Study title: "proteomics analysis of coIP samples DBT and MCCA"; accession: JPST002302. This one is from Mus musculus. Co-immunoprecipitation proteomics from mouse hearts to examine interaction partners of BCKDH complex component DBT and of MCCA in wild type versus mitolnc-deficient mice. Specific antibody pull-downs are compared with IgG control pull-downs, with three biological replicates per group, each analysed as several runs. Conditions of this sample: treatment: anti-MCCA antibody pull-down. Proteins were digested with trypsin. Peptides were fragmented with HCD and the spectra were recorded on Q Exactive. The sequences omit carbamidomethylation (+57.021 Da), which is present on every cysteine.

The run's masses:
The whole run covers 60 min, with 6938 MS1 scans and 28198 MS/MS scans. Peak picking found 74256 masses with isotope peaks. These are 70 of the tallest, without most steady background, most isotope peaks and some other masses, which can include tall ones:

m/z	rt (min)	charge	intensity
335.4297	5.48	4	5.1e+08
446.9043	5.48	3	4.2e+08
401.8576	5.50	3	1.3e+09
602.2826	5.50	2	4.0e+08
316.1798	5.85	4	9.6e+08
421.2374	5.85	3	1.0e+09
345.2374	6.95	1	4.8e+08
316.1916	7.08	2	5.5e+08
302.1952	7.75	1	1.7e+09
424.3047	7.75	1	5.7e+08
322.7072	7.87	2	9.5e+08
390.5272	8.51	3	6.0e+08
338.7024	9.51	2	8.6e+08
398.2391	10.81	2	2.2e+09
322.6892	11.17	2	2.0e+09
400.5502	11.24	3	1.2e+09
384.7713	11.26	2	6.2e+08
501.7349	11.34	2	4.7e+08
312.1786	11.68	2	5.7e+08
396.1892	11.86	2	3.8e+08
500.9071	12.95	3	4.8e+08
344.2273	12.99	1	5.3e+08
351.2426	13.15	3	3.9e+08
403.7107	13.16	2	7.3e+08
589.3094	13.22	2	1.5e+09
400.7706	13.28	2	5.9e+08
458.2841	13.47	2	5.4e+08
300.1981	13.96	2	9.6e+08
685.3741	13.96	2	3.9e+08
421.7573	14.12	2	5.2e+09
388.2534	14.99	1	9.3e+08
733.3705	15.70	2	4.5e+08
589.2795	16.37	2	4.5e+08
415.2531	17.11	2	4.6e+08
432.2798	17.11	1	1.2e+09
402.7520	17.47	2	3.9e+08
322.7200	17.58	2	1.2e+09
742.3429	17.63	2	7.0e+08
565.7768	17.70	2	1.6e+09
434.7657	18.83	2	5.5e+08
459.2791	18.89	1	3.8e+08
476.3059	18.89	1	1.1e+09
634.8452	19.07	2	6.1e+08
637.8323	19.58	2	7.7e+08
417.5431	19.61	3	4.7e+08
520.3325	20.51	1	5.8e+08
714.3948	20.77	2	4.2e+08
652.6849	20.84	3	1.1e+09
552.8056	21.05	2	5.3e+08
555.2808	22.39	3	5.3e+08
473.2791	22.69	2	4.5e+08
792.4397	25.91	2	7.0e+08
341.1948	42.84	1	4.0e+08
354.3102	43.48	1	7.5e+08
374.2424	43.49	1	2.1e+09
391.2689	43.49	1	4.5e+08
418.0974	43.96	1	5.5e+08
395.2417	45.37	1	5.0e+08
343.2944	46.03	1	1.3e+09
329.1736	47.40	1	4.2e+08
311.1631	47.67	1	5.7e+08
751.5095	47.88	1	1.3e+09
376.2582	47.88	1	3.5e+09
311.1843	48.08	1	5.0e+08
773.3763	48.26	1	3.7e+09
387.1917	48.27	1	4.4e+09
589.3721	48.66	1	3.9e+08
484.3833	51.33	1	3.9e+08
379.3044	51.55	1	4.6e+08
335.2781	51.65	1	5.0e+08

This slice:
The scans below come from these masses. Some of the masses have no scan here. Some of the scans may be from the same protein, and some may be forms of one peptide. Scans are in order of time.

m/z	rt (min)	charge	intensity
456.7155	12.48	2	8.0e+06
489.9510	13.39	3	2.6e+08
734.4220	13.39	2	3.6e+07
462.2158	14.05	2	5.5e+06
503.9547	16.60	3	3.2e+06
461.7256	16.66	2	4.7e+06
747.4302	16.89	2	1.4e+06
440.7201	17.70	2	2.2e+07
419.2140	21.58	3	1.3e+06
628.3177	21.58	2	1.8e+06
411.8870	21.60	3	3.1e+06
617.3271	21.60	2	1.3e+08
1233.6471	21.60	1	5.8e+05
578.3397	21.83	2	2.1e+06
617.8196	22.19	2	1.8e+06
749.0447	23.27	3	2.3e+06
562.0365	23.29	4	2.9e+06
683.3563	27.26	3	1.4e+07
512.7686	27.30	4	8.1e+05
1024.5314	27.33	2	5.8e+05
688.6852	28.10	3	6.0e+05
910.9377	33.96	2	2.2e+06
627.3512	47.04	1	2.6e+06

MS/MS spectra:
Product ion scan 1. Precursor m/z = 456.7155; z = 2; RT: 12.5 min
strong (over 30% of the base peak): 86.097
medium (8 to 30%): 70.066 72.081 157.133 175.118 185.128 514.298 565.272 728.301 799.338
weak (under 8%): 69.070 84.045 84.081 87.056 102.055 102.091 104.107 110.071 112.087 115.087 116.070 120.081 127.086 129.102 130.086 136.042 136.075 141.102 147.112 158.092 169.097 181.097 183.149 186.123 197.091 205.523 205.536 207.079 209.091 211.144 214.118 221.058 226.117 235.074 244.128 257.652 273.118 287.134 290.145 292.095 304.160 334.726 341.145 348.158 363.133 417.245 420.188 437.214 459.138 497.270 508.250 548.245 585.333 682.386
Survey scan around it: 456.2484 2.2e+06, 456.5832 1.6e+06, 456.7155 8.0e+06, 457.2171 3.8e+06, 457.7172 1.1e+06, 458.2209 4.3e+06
Possible identities:
1. IAM(+31.99)GAFDR	0.90
Annotated peaks:
ion	m/z
imm. L/I	86.097
imm. R-NH3	112.087
imm. F	120.081
a2	157.133
y1-NH3	158.092
y1	175.118
b2	185.128
int(AM(+31.99)-CO)	207.079
int(M(+31.99)G)	221.058
int(AM(+31.99))	235.074
y2-NH3	273.118
y2	290.145
int(AM(+31.99)G)	292.095
b3	348.158
int(AM(+31.99)GA)	363.133
y3-NH3	420.188
y3	437.214
y4	508.250
y5-NH3	548.245
y5	565.272
y6	728.301
y7	799.338

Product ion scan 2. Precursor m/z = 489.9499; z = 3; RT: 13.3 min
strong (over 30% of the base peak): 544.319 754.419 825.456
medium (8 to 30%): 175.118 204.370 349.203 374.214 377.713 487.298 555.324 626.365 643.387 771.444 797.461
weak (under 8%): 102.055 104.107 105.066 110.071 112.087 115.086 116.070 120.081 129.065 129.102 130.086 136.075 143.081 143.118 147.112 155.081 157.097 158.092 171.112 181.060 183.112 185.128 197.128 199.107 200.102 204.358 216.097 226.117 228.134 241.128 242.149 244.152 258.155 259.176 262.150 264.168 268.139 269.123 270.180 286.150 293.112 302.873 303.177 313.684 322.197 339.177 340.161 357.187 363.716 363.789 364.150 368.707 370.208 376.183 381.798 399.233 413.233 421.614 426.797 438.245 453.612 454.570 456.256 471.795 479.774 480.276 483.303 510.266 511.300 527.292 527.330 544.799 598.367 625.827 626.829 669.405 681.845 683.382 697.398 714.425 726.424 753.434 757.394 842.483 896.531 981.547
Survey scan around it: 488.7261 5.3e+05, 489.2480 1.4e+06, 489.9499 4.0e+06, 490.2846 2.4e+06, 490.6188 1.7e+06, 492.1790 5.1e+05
Possible identities:
1. TRPTVAAGAVGLAQR	0.99
Annotated peaks:
ion	m/z
imm. R-NH3	112.087
int(AA-CO)	115.086
int(AG)	129.065
int(VG-CO)	129.102
int(AA)	143.081
int(VA-CO)	143.118
int(VG)	157.097
y1-NH3	158.092
int(VA)	171.112
y1	175.118
int(LA)	185.128
int(PT)	199.107
int(AQ)	200.102
int(GAV)	228.134
b2-NH3	241.128
int(VAA)	242.149
y4 2+	244.152
b2	258.155
int(VGL)	270.180
y2-NH3	286.150
y2	303.177
b6 2+	313.684
y6 2+	322.197
b7 2+	349.203
y3-NH3	357.187
b8-H2O 2+	368.707
int(GLAQ)	370.208
y3	374.214
b8 2+	377.713
b9 2+	413.233
b4-H2O	438.245
b4	456.256
y4	487.298
y5-NH3	527.292
a5	527.330
y5	544.319
b5	555.324
a6	598.367
b6	626.365
y6	643.387
a7	669.405
b7	697.398
y7	714.425
a8	726.424
b8	754.419
y8	771.444
a9	797.461
b9	825.456
y9	842.483
b11	981.547

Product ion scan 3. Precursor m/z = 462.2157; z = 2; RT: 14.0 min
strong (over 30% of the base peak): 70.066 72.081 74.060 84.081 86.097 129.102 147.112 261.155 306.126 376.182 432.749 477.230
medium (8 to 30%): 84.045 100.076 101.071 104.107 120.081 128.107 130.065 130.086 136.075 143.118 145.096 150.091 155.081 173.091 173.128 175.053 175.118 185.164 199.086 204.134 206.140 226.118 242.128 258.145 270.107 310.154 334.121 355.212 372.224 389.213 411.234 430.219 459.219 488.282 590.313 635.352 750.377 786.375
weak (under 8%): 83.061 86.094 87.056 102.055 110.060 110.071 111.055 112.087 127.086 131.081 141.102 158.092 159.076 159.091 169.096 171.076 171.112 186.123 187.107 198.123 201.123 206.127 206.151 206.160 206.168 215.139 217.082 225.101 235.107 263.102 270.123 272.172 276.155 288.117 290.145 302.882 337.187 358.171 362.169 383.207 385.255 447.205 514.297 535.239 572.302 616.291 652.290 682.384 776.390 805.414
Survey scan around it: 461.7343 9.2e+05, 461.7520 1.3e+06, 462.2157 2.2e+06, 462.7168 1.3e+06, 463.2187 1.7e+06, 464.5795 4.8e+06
Possible identities:
1. M(+15.99)WITN(+0.98)GGK	0.98
Annotated peaks:
ion	m/z
imm. T	74.060
imm. K-NH3	84.081
imm. L/I	86.097
y1-H2O	129.102
y1-NH3	130.086
y1	147.112
imm. W	159.091
y2-H2O	186.123
y2-NH3	187.107
y2	204.134
y3	261.155
b2-CH4SO	270.123
a2	306.126
b2	334.121
y4-H2O	358.171
y4	376.182
b3-CH4SO	383.207
prec-CH4SO 2+	430.219
b3	447.205
y5-H2O	459.219
y5	477.230
y6-H2O	572.302
y6	590.313
y7	776.390

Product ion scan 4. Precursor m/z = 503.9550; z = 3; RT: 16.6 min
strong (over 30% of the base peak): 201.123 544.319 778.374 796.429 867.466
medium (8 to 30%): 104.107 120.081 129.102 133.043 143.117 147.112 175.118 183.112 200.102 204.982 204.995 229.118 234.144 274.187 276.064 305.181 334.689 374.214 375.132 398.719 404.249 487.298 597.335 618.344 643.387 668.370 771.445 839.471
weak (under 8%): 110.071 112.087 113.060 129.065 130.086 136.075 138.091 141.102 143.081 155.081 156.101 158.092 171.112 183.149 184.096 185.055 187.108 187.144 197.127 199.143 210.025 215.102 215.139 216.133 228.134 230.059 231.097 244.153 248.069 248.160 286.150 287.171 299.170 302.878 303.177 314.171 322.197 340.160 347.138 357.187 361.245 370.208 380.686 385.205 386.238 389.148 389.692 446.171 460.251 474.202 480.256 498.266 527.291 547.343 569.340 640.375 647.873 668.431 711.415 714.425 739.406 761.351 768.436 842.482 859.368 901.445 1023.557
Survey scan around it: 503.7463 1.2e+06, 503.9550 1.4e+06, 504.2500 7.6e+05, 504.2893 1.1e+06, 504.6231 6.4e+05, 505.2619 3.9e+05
Against scan 2, this peptide measures about 42.02 Da heavier. Shared peaks include scan 2's y4, y4 2+, y5, y6, y6 2+, y7, y8 and y9. Moved by the same mass, divided by the ion's charge: that scan's b4 to 498.266, b5 to 597.335, b6 to 668.370, b6 2+ to 334.689, b7 to 739.406.
Possible identities:
1. (+42.01)-TRPTVAAGAVGLAQR	0.65
2. other	0.35
Annotated peaks:
ion	m/z
imm. R-NH3	112.087
int(AG)	129.065
int(AA)	143.081
int(VA-CO)	143.117
y1-NH3	158.092
int(VA)	171.112
y1	175.118
int(TV-H2O)	183.112
int(AQ)	200.102
int(TV)	201.123
int(GAV)	228.134
y4 2+	244.153
y2-NH3	286.150
b5 2+	299.170
y2	303.177
y6 2+	322.197
b6 2+	334.689
y3-NH3	357.187
b7 2+	370.208
y3	374.214
b8 2+	398.719
b4-H2O	480.256
y4	487.298
b4	498.266
y5-NH3	527.291
y5	544.319
a5	569.340
b5	597.335
a6	640.375
y6	643.387
b6	668.370
a7	711.415
y7	714.425
b7	739.406
a8	768.436
y8	771.445
b8	796.429
a9	839.471
y9	842.482
b9	867.466
b11	1023.557

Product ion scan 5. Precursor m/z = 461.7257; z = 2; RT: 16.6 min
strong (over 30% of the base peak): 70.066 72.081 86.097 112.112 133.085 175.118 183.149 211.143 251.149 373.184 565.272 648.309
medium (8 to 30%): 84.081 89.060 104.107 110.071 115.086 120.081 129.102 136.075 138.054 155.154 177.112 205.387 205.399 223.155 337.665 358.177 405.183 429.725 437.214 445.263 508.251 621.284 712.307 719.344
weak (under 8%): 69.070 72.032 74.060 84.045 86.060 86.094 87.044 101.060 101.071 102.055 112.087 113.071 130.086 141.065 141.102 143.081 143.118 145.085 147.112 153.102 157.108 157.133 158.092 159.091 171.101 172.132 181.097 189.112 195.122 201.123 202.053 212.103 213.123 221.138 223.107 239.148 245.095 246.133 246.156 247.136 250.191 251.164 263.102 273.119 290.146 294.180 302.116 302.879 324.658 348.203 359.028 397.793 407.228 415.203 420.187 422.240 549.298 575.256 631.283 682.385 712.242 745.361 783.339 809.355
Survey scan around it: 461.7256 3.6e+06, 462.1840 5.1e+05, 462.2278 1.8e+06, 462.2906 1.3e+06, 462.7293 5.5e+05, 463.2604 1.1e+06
Relative to scan 1, the neutral mass is about 10.02 Da heavier. Shared peaks include that scan's y1, y2, y3, y4 and y5. Moved by the same mass: scan 1's b3 to 358.177.
Possible identities:
1. (+26.02)-IAM(+15.99)GAFDR	0.85
2. other	0.15
Annotated peaks:
ion	m/z
imm. L/I	86.097
imm. R-NH3	112.087
a1	112.112
imm. F	120.081
y1-H2O	157.108
y1-NH3	158.092
y1	175.118
a2	183.149
b2	211.143
int(FD)	263.102
y2-NH3	273.119
y2	290.146
b3-CH4SO	294.180
b3	358.177
b4	415.203
y3-NH3	420.187
b5-CH4SO	422.240
prec-CH4SO 2+	429.725
y3	437.214
y4	508.251
y5	565.272
y6-CH4SO	648.309
y6	712.307
y7-CH4SO	719.344
y7	783.339

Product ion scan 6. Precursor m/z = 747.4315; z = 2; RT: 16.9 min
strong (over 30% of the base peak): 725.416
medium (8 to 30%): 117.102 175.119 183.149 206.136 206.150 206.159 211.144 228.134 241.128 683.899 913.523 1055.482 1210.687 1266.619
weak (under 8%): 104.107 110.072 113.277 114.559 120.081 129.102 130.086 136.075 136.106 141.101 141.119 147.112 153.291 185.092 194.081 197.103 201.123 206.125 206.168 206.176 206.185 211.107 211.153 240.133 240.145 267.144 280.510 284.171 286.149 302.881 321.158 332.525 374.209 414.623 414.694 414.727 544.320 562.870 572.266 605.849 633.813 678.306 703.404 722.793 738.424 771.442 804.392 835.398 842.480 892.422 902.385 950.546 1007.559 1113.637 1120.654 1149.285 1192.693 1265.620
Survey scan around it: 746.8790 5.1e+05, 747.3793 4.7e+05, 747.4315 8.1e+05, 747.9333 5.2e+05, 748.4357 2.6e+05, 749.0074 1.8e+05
Compared with scan 2, this peptide measures about 26.02 Da heavier. Shared peaks include scan 2's y1, y3, y5, y8 and y9. Shifted by that mass: that scan's b2 to 284.171, b11 to 1007.559.
Possible identities:
1. (+26.02)-TRPTVAAGAVGLAQR	0.80
2. other	0.20
Annotated peaks:
ion	m/z
y1	175.119
int(GAV)	228.134
b2-NH3	267.144
b2	284.171
y2-NH3	286.149
y3	374.209
y5	544.320
y13 2+	605.849
y14 2+	683.899
prec-H2O 2+	738.424
y8	771.442
y9	842.480
y10	913.523
b10	950.546
b11	1007.559
y12	1113.637
b12	1120.654
y13-H2O	1192.693
y13	1210.687

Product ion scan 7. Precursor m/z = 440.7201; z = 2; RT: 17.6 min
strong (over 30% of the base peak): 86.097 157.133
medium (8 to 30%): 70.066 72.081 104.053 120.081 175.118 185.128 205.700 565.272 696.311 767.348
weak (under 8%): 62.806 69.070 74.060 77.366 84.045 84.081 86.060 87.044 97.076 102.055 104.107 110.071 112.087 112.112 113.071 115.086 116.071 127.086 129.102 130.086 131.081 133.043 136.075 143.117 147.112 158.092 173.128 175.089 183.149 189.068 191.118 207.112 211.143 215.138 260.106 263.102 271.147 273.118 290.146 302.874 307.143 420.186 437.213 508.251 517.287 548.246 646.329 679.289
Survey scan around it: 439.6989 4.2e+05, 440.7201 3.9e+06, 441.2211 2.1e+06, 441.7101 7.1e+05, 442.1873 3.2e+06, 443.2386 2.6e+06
Compared with scan 1, this peptide measures about 31.99 Da lighter. Shared peaks include scan 1's b2, y1, y2, y3, y4 and y5. Shifted by that mass: that scan's y6 to 696.311, y7 to 767.348.
Possible identities:
1. IAMGAFDR	0.99
Annotated peaks:
ion	m/z
imm. L/I	86.097
imm. M	104.053
imm. R-NH3	112.087
imm. F	120.081
a2	157.133
y1-NH3	158.092
y1	175.118
b2	185.128
int(MG)	189.068
int(AMG)	260.106
int(FD)	263.102
y2-NH3	273.118
y2	290.146
y3-NH3	420.186
y3	437.213
y4	508.251
y5-NH3	548.246
y5	565.272
y6-NH3	679.289
y6	696.311
y7	767.348

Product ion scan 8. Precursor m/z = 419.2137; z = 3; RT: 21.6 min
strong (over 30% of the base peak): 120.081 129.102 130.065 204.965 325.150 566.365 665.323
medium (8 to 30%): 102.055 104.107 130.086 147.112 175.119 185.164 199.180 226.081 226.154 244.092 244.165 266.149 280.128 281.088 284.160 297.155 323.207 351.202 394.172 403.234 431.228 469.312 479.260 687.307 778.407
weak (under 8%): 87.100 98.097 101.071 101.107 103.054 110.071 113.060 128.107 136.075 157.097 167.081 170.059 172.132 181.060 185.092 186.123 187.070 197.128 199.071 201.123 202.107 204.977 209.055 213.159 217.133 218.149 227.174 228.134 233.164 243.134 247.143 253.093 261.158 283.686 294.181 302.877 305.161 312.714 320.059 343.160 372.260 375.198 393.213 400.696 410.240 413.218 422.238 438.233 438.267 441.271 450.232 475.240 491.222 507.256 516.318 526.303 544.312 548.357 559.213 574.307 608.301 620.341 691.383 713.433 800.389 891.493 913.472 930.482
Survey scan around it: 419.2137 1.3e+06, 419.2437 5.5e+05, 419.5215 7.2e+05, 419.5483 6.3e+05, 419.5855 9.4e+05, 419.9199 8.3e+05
Possible identities:
1. ENVLIGEGAGFK with a sodium ion in place of a proton (+21.982 Da) (unlocalised)	0.90
Annotated peaks:
ion	m/z
imm. K	101.107
a1	102.055
imm. F	120.081
y1-H2O	129.102
y1-NH3	130.086
y1	147.112
b2-H2O	226.081
b2	244.092
y2	294.181
y9 3+	305.161
b3-H2O	325.150
b3	343.160
y3	351.202
y8 2+	400.696
y4	422.238
b4-H2O	438.233
y5	479.260
y7	687.307
y8	800.389
y9	913.472

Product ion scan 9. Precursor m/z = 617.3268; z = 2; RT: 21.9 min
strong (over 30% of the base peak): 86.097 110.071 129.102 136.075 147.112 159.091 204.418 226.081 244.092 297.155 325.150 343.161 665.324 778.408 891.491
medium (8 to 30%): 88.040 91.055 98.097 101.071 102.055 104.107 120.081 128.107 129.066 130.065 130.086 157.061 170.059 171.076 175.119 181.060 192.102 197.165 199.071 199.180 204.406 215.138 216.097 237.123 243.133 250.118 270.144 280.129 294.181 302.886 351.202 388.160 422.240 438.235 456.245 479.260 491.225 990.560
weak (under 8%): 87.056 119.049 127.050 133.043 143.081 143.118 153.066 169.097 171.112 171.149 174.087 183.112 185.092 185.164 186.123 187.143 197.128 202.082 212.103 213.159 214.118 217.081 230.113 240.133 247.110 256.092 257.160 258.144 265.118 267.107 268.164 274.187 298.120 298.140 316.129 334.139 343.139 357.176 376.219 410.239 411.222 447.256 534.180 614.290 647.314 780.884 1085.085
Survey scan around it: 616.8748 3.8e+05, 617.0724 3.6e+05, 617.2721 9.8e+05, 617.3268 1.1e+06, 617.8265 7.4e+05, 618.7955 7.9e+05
Relative to scan 8, the neutral mass is about 21.98 Da lighter. Shared peaks include that scan's b2, b3, y1, y2, y3, y4 and y5. Shifted by that mass: that scan's y7 to 665.324, y8 to 778.408, y9 to 891.491.
Possible identities:
1. ENVLIGEGAGFK	0.99
Annotated peaks:
ion	m/z
imm. L/I	86.097
imm. N	87.056
int(GA-CO)	101.071
a1	102.055
imm. F	120.081
int(GA)	129.066
y1-H2O	129.102
y1-NH3	130.086
int(IG-CO)	143.118
y1	147.112
int(IG)	171.112
int(VL-CO)	185.164
int(NV-CO)	186.123
int(VL)	213.159
int(NV)	214.118
a2	216.097
b2-H2O	226.081
b2	244.092
y2	294.181
b3-H2O	325.150
b3	343.161
y3	351.202
int(IGEG)	357.176
y4	422.240
b4-H2O	438.235
b4	456.245
y5	479.260
y7-H2O	647.314
y7	665.324
y8	778.408
y9	891.491
y10	990.560

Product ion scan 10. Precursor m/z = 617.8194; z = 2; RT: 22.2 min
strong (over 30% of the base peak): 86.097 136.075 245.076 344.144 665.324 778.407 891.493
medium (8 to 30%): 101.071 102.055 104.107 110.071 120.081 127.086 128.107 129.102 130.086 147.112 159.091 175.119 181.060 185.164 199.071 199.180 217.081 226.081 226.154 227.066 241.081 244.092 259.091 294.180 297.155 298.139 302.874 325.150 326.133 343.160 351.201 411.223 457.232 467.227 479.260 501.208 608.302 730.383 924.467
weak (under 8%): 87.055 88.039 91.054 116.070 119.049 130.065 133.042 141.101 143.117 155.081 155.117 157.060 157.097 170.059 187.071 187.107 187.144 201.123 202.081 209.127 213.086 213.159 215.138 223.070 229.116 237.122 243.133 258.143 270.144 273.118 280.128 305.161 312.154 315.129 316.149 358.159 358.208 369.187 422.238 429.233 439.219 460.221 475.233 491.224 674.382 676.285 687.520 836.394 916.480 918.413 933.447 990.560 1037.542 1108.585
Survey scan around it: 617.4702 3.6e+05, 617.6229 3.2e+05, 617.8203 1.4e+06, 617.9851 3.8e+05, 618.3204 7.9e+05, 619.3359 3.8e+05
Relative to scan 9, the neutral mass is about 0.99 Da heavier. Recurring here: that scan's y2, y3, y4, y5, y7, y8, y9 and y10. Shifted by that mass: scan 9's b2 to 245.076, b3 to 344.144, b4 to 457.232.
Possible identities:
1. EN(+0.98)VLIGEGAGFK	0.98
Annotated peaks:
ion	m/z
imm. L/I	86.097
a1	102.055
imm. F	120.081
y1-H2O	129.102
y1-NH3	130.086
y1	147.112
int(VL-CO)	185.164
int(GE)	187.071
int(VL)	213.159
a2	217.081
int(GEG-H2O)	226.081
b2-H2O	227.066
int(GEG)	244.092
b2	245.076
y2	294.180
int(GEGA)	315.129
a3	316.149
b3-H2O	326.133
b3	344.144
y3	351.201
y4	422.238
a4	429.233
b4-H2O	439.219
b4	457.232
y5	479.260
y6	608.302
y7	665.324
y8	778.407
y9	891.493
y10	990.560

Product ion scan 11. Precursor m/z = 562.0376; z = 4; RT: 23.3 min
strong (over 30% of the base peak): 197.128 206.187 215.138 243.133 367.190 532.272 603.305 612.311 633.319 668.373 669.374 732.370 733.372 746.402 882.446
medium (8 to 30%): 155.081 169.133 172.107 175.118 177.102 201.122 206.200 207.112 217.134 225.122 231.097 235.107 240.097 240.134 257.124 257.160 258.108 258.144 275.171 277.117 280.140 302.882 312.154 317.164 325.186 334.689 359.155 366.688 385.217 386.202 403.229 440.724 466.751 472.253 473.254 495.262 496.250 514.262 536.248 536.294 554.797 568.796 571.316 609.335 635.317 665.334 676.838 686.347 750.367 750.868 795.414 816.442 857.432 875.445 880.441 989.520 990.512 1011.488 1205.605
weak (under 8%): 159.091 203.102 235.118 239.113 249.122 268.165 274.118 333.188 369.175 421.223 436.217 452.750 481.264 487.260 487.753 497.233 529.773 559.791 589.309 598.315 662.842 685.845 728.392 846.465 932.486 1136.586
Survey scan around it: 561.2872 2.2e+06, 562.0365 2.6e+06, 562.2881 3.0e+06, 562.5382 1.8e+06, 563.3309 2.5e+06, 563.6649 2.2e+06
Possible identities:
1. AAHKQEPGLGFSFELTEQQK	0.99
Annotated peaks:
ion	m/z
y2-H2O	257.160
y2-NH3	258.144
int(PGL)	268.165
y2	275.171
b3	280.140
y5 2+	317.164
int(PGLG)	325.186
int(TEQ)	359.155
y3-H2O	385.217
y3-NH3	386.202
y3	403.229
b9 2+	466.751
int(PGLGF)	472.253
b10 2+	495.262
y4-H2O	514.262
y4	532.272
b5	536.294
b11-H2O 2+	559.791
b11 2+	568.796
b12-H2O 2+	603.305
b12 2+	612.311
y5	633.319
b6	665.334
b13-H2O 2+	676.838
b13 2+	685.845
b13 2+ 13C	686.347
y6-H2O	728.392
y13-H2O 2+	733.372
y6	746.402
b14 2+	750.367
b14 2+ 13C	750.868
b16 2+	857.432
y7	875.445
b9	932.486
b10	989.520
b11	1136.586
b12-H2O	1205.605

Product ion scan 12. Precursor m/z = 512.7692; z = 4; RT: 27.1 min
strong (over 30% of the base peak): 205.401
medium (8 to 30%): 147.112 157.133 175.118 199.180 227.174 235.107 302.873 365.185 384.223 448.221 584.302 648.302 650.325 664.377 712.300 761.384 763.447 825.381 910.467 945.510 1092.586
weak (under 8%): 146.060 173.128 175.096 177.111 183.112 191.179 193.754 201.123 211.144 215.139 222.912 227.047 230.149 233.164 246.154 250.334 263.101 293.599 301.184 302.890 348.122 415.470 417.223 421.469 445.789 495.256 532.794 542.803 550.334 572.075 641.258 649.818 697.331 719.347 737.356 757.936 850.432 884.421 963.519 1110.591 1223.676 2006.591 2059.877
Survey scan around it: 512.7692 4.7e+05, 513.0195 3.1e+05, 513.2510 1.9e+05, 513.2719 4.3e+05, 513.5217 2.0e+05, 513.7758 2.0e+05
Possible identities:
1. LLVEHQGVSFLLAEM(+15.99)AM(+15.99)K	0.90
Annotated peaks:
ion	m/z
y1	147.112
a2	199.180
b2	227.174
y2-CH4SO	230.149
y3-CH4SO	301.184
int(AEM(+15.99))	348.122
y3	365.185
y4-CH4SO	448.221
y5	641.258
y6-CH4SO	648.302
y6	712.300
y7-CH4SO	761.384
y7	825.381
b9-H2O	945.510
b9	963.519
b10-H2O	1092.586
b10	1110.591
b11	1223.676

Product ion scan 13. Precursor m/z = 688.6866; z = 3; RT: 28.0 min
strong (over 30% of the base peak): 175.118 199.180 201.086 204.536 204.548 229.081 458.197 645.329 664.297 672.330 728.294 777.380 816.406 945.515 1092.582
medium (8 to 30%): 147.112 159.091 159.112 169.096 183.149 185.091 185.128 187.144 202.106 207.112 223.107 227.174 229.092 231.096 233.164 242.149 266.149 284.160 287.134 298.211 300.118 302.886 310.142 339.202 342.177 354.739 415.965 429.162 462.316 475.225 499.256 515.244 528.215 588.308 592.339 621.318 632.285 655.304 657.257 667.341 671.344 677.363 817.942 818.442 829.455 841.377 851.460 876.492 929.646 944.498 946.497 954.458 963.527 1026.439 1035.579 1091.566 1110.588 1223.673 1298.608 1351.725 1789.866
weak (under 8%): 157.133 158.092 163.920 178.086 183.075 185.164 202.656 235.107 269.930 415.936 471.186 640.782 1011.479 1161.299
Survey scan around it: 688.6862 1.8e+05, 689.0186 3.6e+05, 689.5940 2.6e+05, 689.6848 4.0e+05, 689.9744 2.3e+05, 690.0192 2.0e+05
Compared with scan 12, this peptide measures about 15.99 Da heavier. Shared peaks include scan 12's b2, b9, b10, b11 and y1. Moved by the same mass: that scan's y5 to 657.257, y6 to 728.294, y7 to 841.377.
Possible identities:
1. LLVEHQGVSFLLAEM(+15.99)AM(+31.99)K	0.90
Annotated peaks:
ion	m/z
y1	147.112
a2	199.180
b2	227.174
int(LLA)	298.211
y2	310.142
y4	528.215
b5	592.339
y5	657.257
y6-CH4SO	664.297
y6	728.294
y7-CH4SO	777.380
y7	841.377
b8	876.492
b9-H2O	945.515
b9-NH3	946.497
y8	954.458
b9	963.527
b10-H2O	1092.582
b10	1110.588
b11	1223.673

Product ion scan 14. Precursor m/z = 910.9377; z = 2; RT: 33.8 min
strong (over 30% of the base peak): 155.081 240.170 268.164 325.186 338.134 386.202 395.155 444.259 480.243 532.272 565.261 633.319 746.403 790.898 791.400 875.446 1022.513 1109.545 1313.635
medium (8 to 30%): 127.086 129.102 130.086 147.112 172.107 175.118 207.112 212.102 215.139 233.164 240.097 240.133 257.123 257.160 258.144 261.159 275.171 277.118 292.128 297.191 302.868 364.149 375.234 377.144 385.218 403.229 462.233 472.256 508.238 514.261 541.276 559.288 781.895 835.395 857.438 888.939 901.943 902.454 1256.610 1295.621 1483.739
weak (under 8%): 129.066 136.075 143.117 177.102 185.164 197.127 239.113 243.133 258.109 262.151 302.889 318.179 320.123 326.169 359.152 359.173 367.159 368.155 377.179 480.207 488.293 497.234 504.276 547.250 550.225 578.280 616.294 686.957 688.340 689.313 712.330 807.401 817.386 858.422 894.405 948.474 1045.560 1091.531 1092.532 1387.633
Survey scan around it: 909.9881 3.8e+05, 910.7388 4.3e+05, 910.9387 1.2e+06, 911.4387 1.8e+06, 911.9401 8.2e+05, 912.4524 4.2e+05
Relative to scan 11, the neutral mass is about 424.26 Da lighter. Shared peaks include scan 11's y2, y3, y4, y5, y6 and y7. Shifted by that mass: that scan's b9 to 508.238 (b5 here), b10 to 565.261 (b6 here), b11 to 712.330 (b7 here).
Possible identities:
1. (-17.03)-QEPGLGFSFELTEQQK	0.99
Annotated peaks:
ion	m/z
int(PG-CO)	127.086
y1-H2O	129.102
y1-NH3	130.086
y1	147.112
int(PG)	155.081
int(LT-H2O)	197.127
int(LT)	215.139
int(EQ-H2O)	240.097
int(EL)	243.133
int(QQ)	257.123
y2-H2O	257.160
int(EQ)	258.109
y2-NH3	258.144
int(PGL)	268.164
y2	275.171
int(FE)	277.118
int(GFS)	292.128
int(LGF)	318.179
b3-H2O	320.123
int(PGLG)	325.186
b3	338.134
int(SFE)	364.149
a4	367.159
b4-H2O	377.144
y3-H2O	385.218
y3-NH3	386.202
b4	395.155
y3	403.229
int(PGLGF)	472.256
a5	480.243
b5	508.238
y4-H2O	514.261
y4	532.272
b6-H2O	547.250
int(PGLGFS)	559.288
b6	565.261
y5-NH3	616.294
y5	633.319
b7	712.330
y6	746.403
y14-H2O 2+	781.895
y14 2+	790.898
y14 2+ 13C	791.400
y7-H2O	857.438
y7-NH3	858.422
y7	875.446
y8	1022.513
y9-H2O	1091.531
y9-H2O 13C	1092.532
y9	1109.545
y10	1256.610
y11-H2O	1295.621
y11	1313.635
y13	1483.739

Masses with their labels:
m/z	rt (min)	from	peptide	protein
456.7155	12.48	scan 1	IAM(+31.99)GAFDR	Acadm
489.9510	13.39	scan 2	TRPTVAAGAVGLAQR	Acadm
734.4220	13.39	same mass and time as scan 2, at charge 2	TRPTVAAGAVGLAQR	Acadm
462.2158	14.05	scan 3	M(+15.99)WITN(+0.98)GGK	Acadm
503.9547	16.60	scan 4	(+42.01)-TRPTVAAGAVGLAQR (uncertain)	Acadm, if the peptide is right
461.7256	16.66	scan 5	(+26.02)-IAM(+15.99)GAFDR	Acadm
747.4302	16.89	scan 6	(+26.02)-TRPTVAAGAVGLAQR (uncertain)	Acadm, if the peptide is right
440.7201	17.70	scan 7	IAMGAFDR	Acadm
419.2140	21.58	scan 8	ENVLIGEGAGFK with a sodium ion in place of a proton (+21.982 Da) (unlocalised)	Acadm
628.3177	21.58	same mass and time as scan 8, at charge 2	ENVLIGEGAGFK plus a sodium ion in place of a proton (+21.982 Da), site not determined	Acadm
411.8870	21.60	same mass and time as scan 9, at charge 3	ENVLIGEGAGFK	Acadm
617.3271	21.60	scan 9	ENVLIGEGAGFK	Acadm
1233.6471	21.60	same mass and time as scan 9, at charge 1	ENVLIGEGAGFK	Acadm
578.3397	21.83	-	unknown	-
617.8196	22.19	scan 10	EN(+0.98)VLIGEGAGFK	Acadm
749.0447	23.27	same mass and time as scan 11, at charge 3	AAHKQEPGLGFSFELTEQQK	Acadm
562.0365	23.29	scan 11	AAHKQEPGLGFSFELTEQQK	Acadm
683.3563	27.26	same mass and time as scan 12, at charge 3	LLVEHQGVSFLLAEM(+15.99)AM(+15.99)K	Acadm
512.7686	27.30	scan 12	LLVEHQGVSFLLAEM(+15.99)AM(+15.99)K	Acadm
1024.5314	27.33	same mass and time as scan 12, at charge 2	LLVEHQGVSFLLAEM(+15.99)AM(+15.99)K	Acadm
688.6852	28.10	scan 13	LLVEHQGVSFLLAEM(+15.99)AM(+31.99)K	Acadm
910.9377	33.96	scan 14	(-17.03)-QEPGLGFSFELTEQQK	Acadm
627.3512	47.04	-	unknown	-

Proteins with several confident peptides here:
- Scans 1, 2, 3, 5, 7, 8, 9, 10, 11, 12, 13 and 14: 7 peptides of Medium-chain specific acyl-CoA dehydrogenase, mitochondrial (Acadm, P45952). These scans cover residues 27-46, 190-197, 260-294 and 312-329 of its 421 residues. Scans 4 and 6 may belong here too.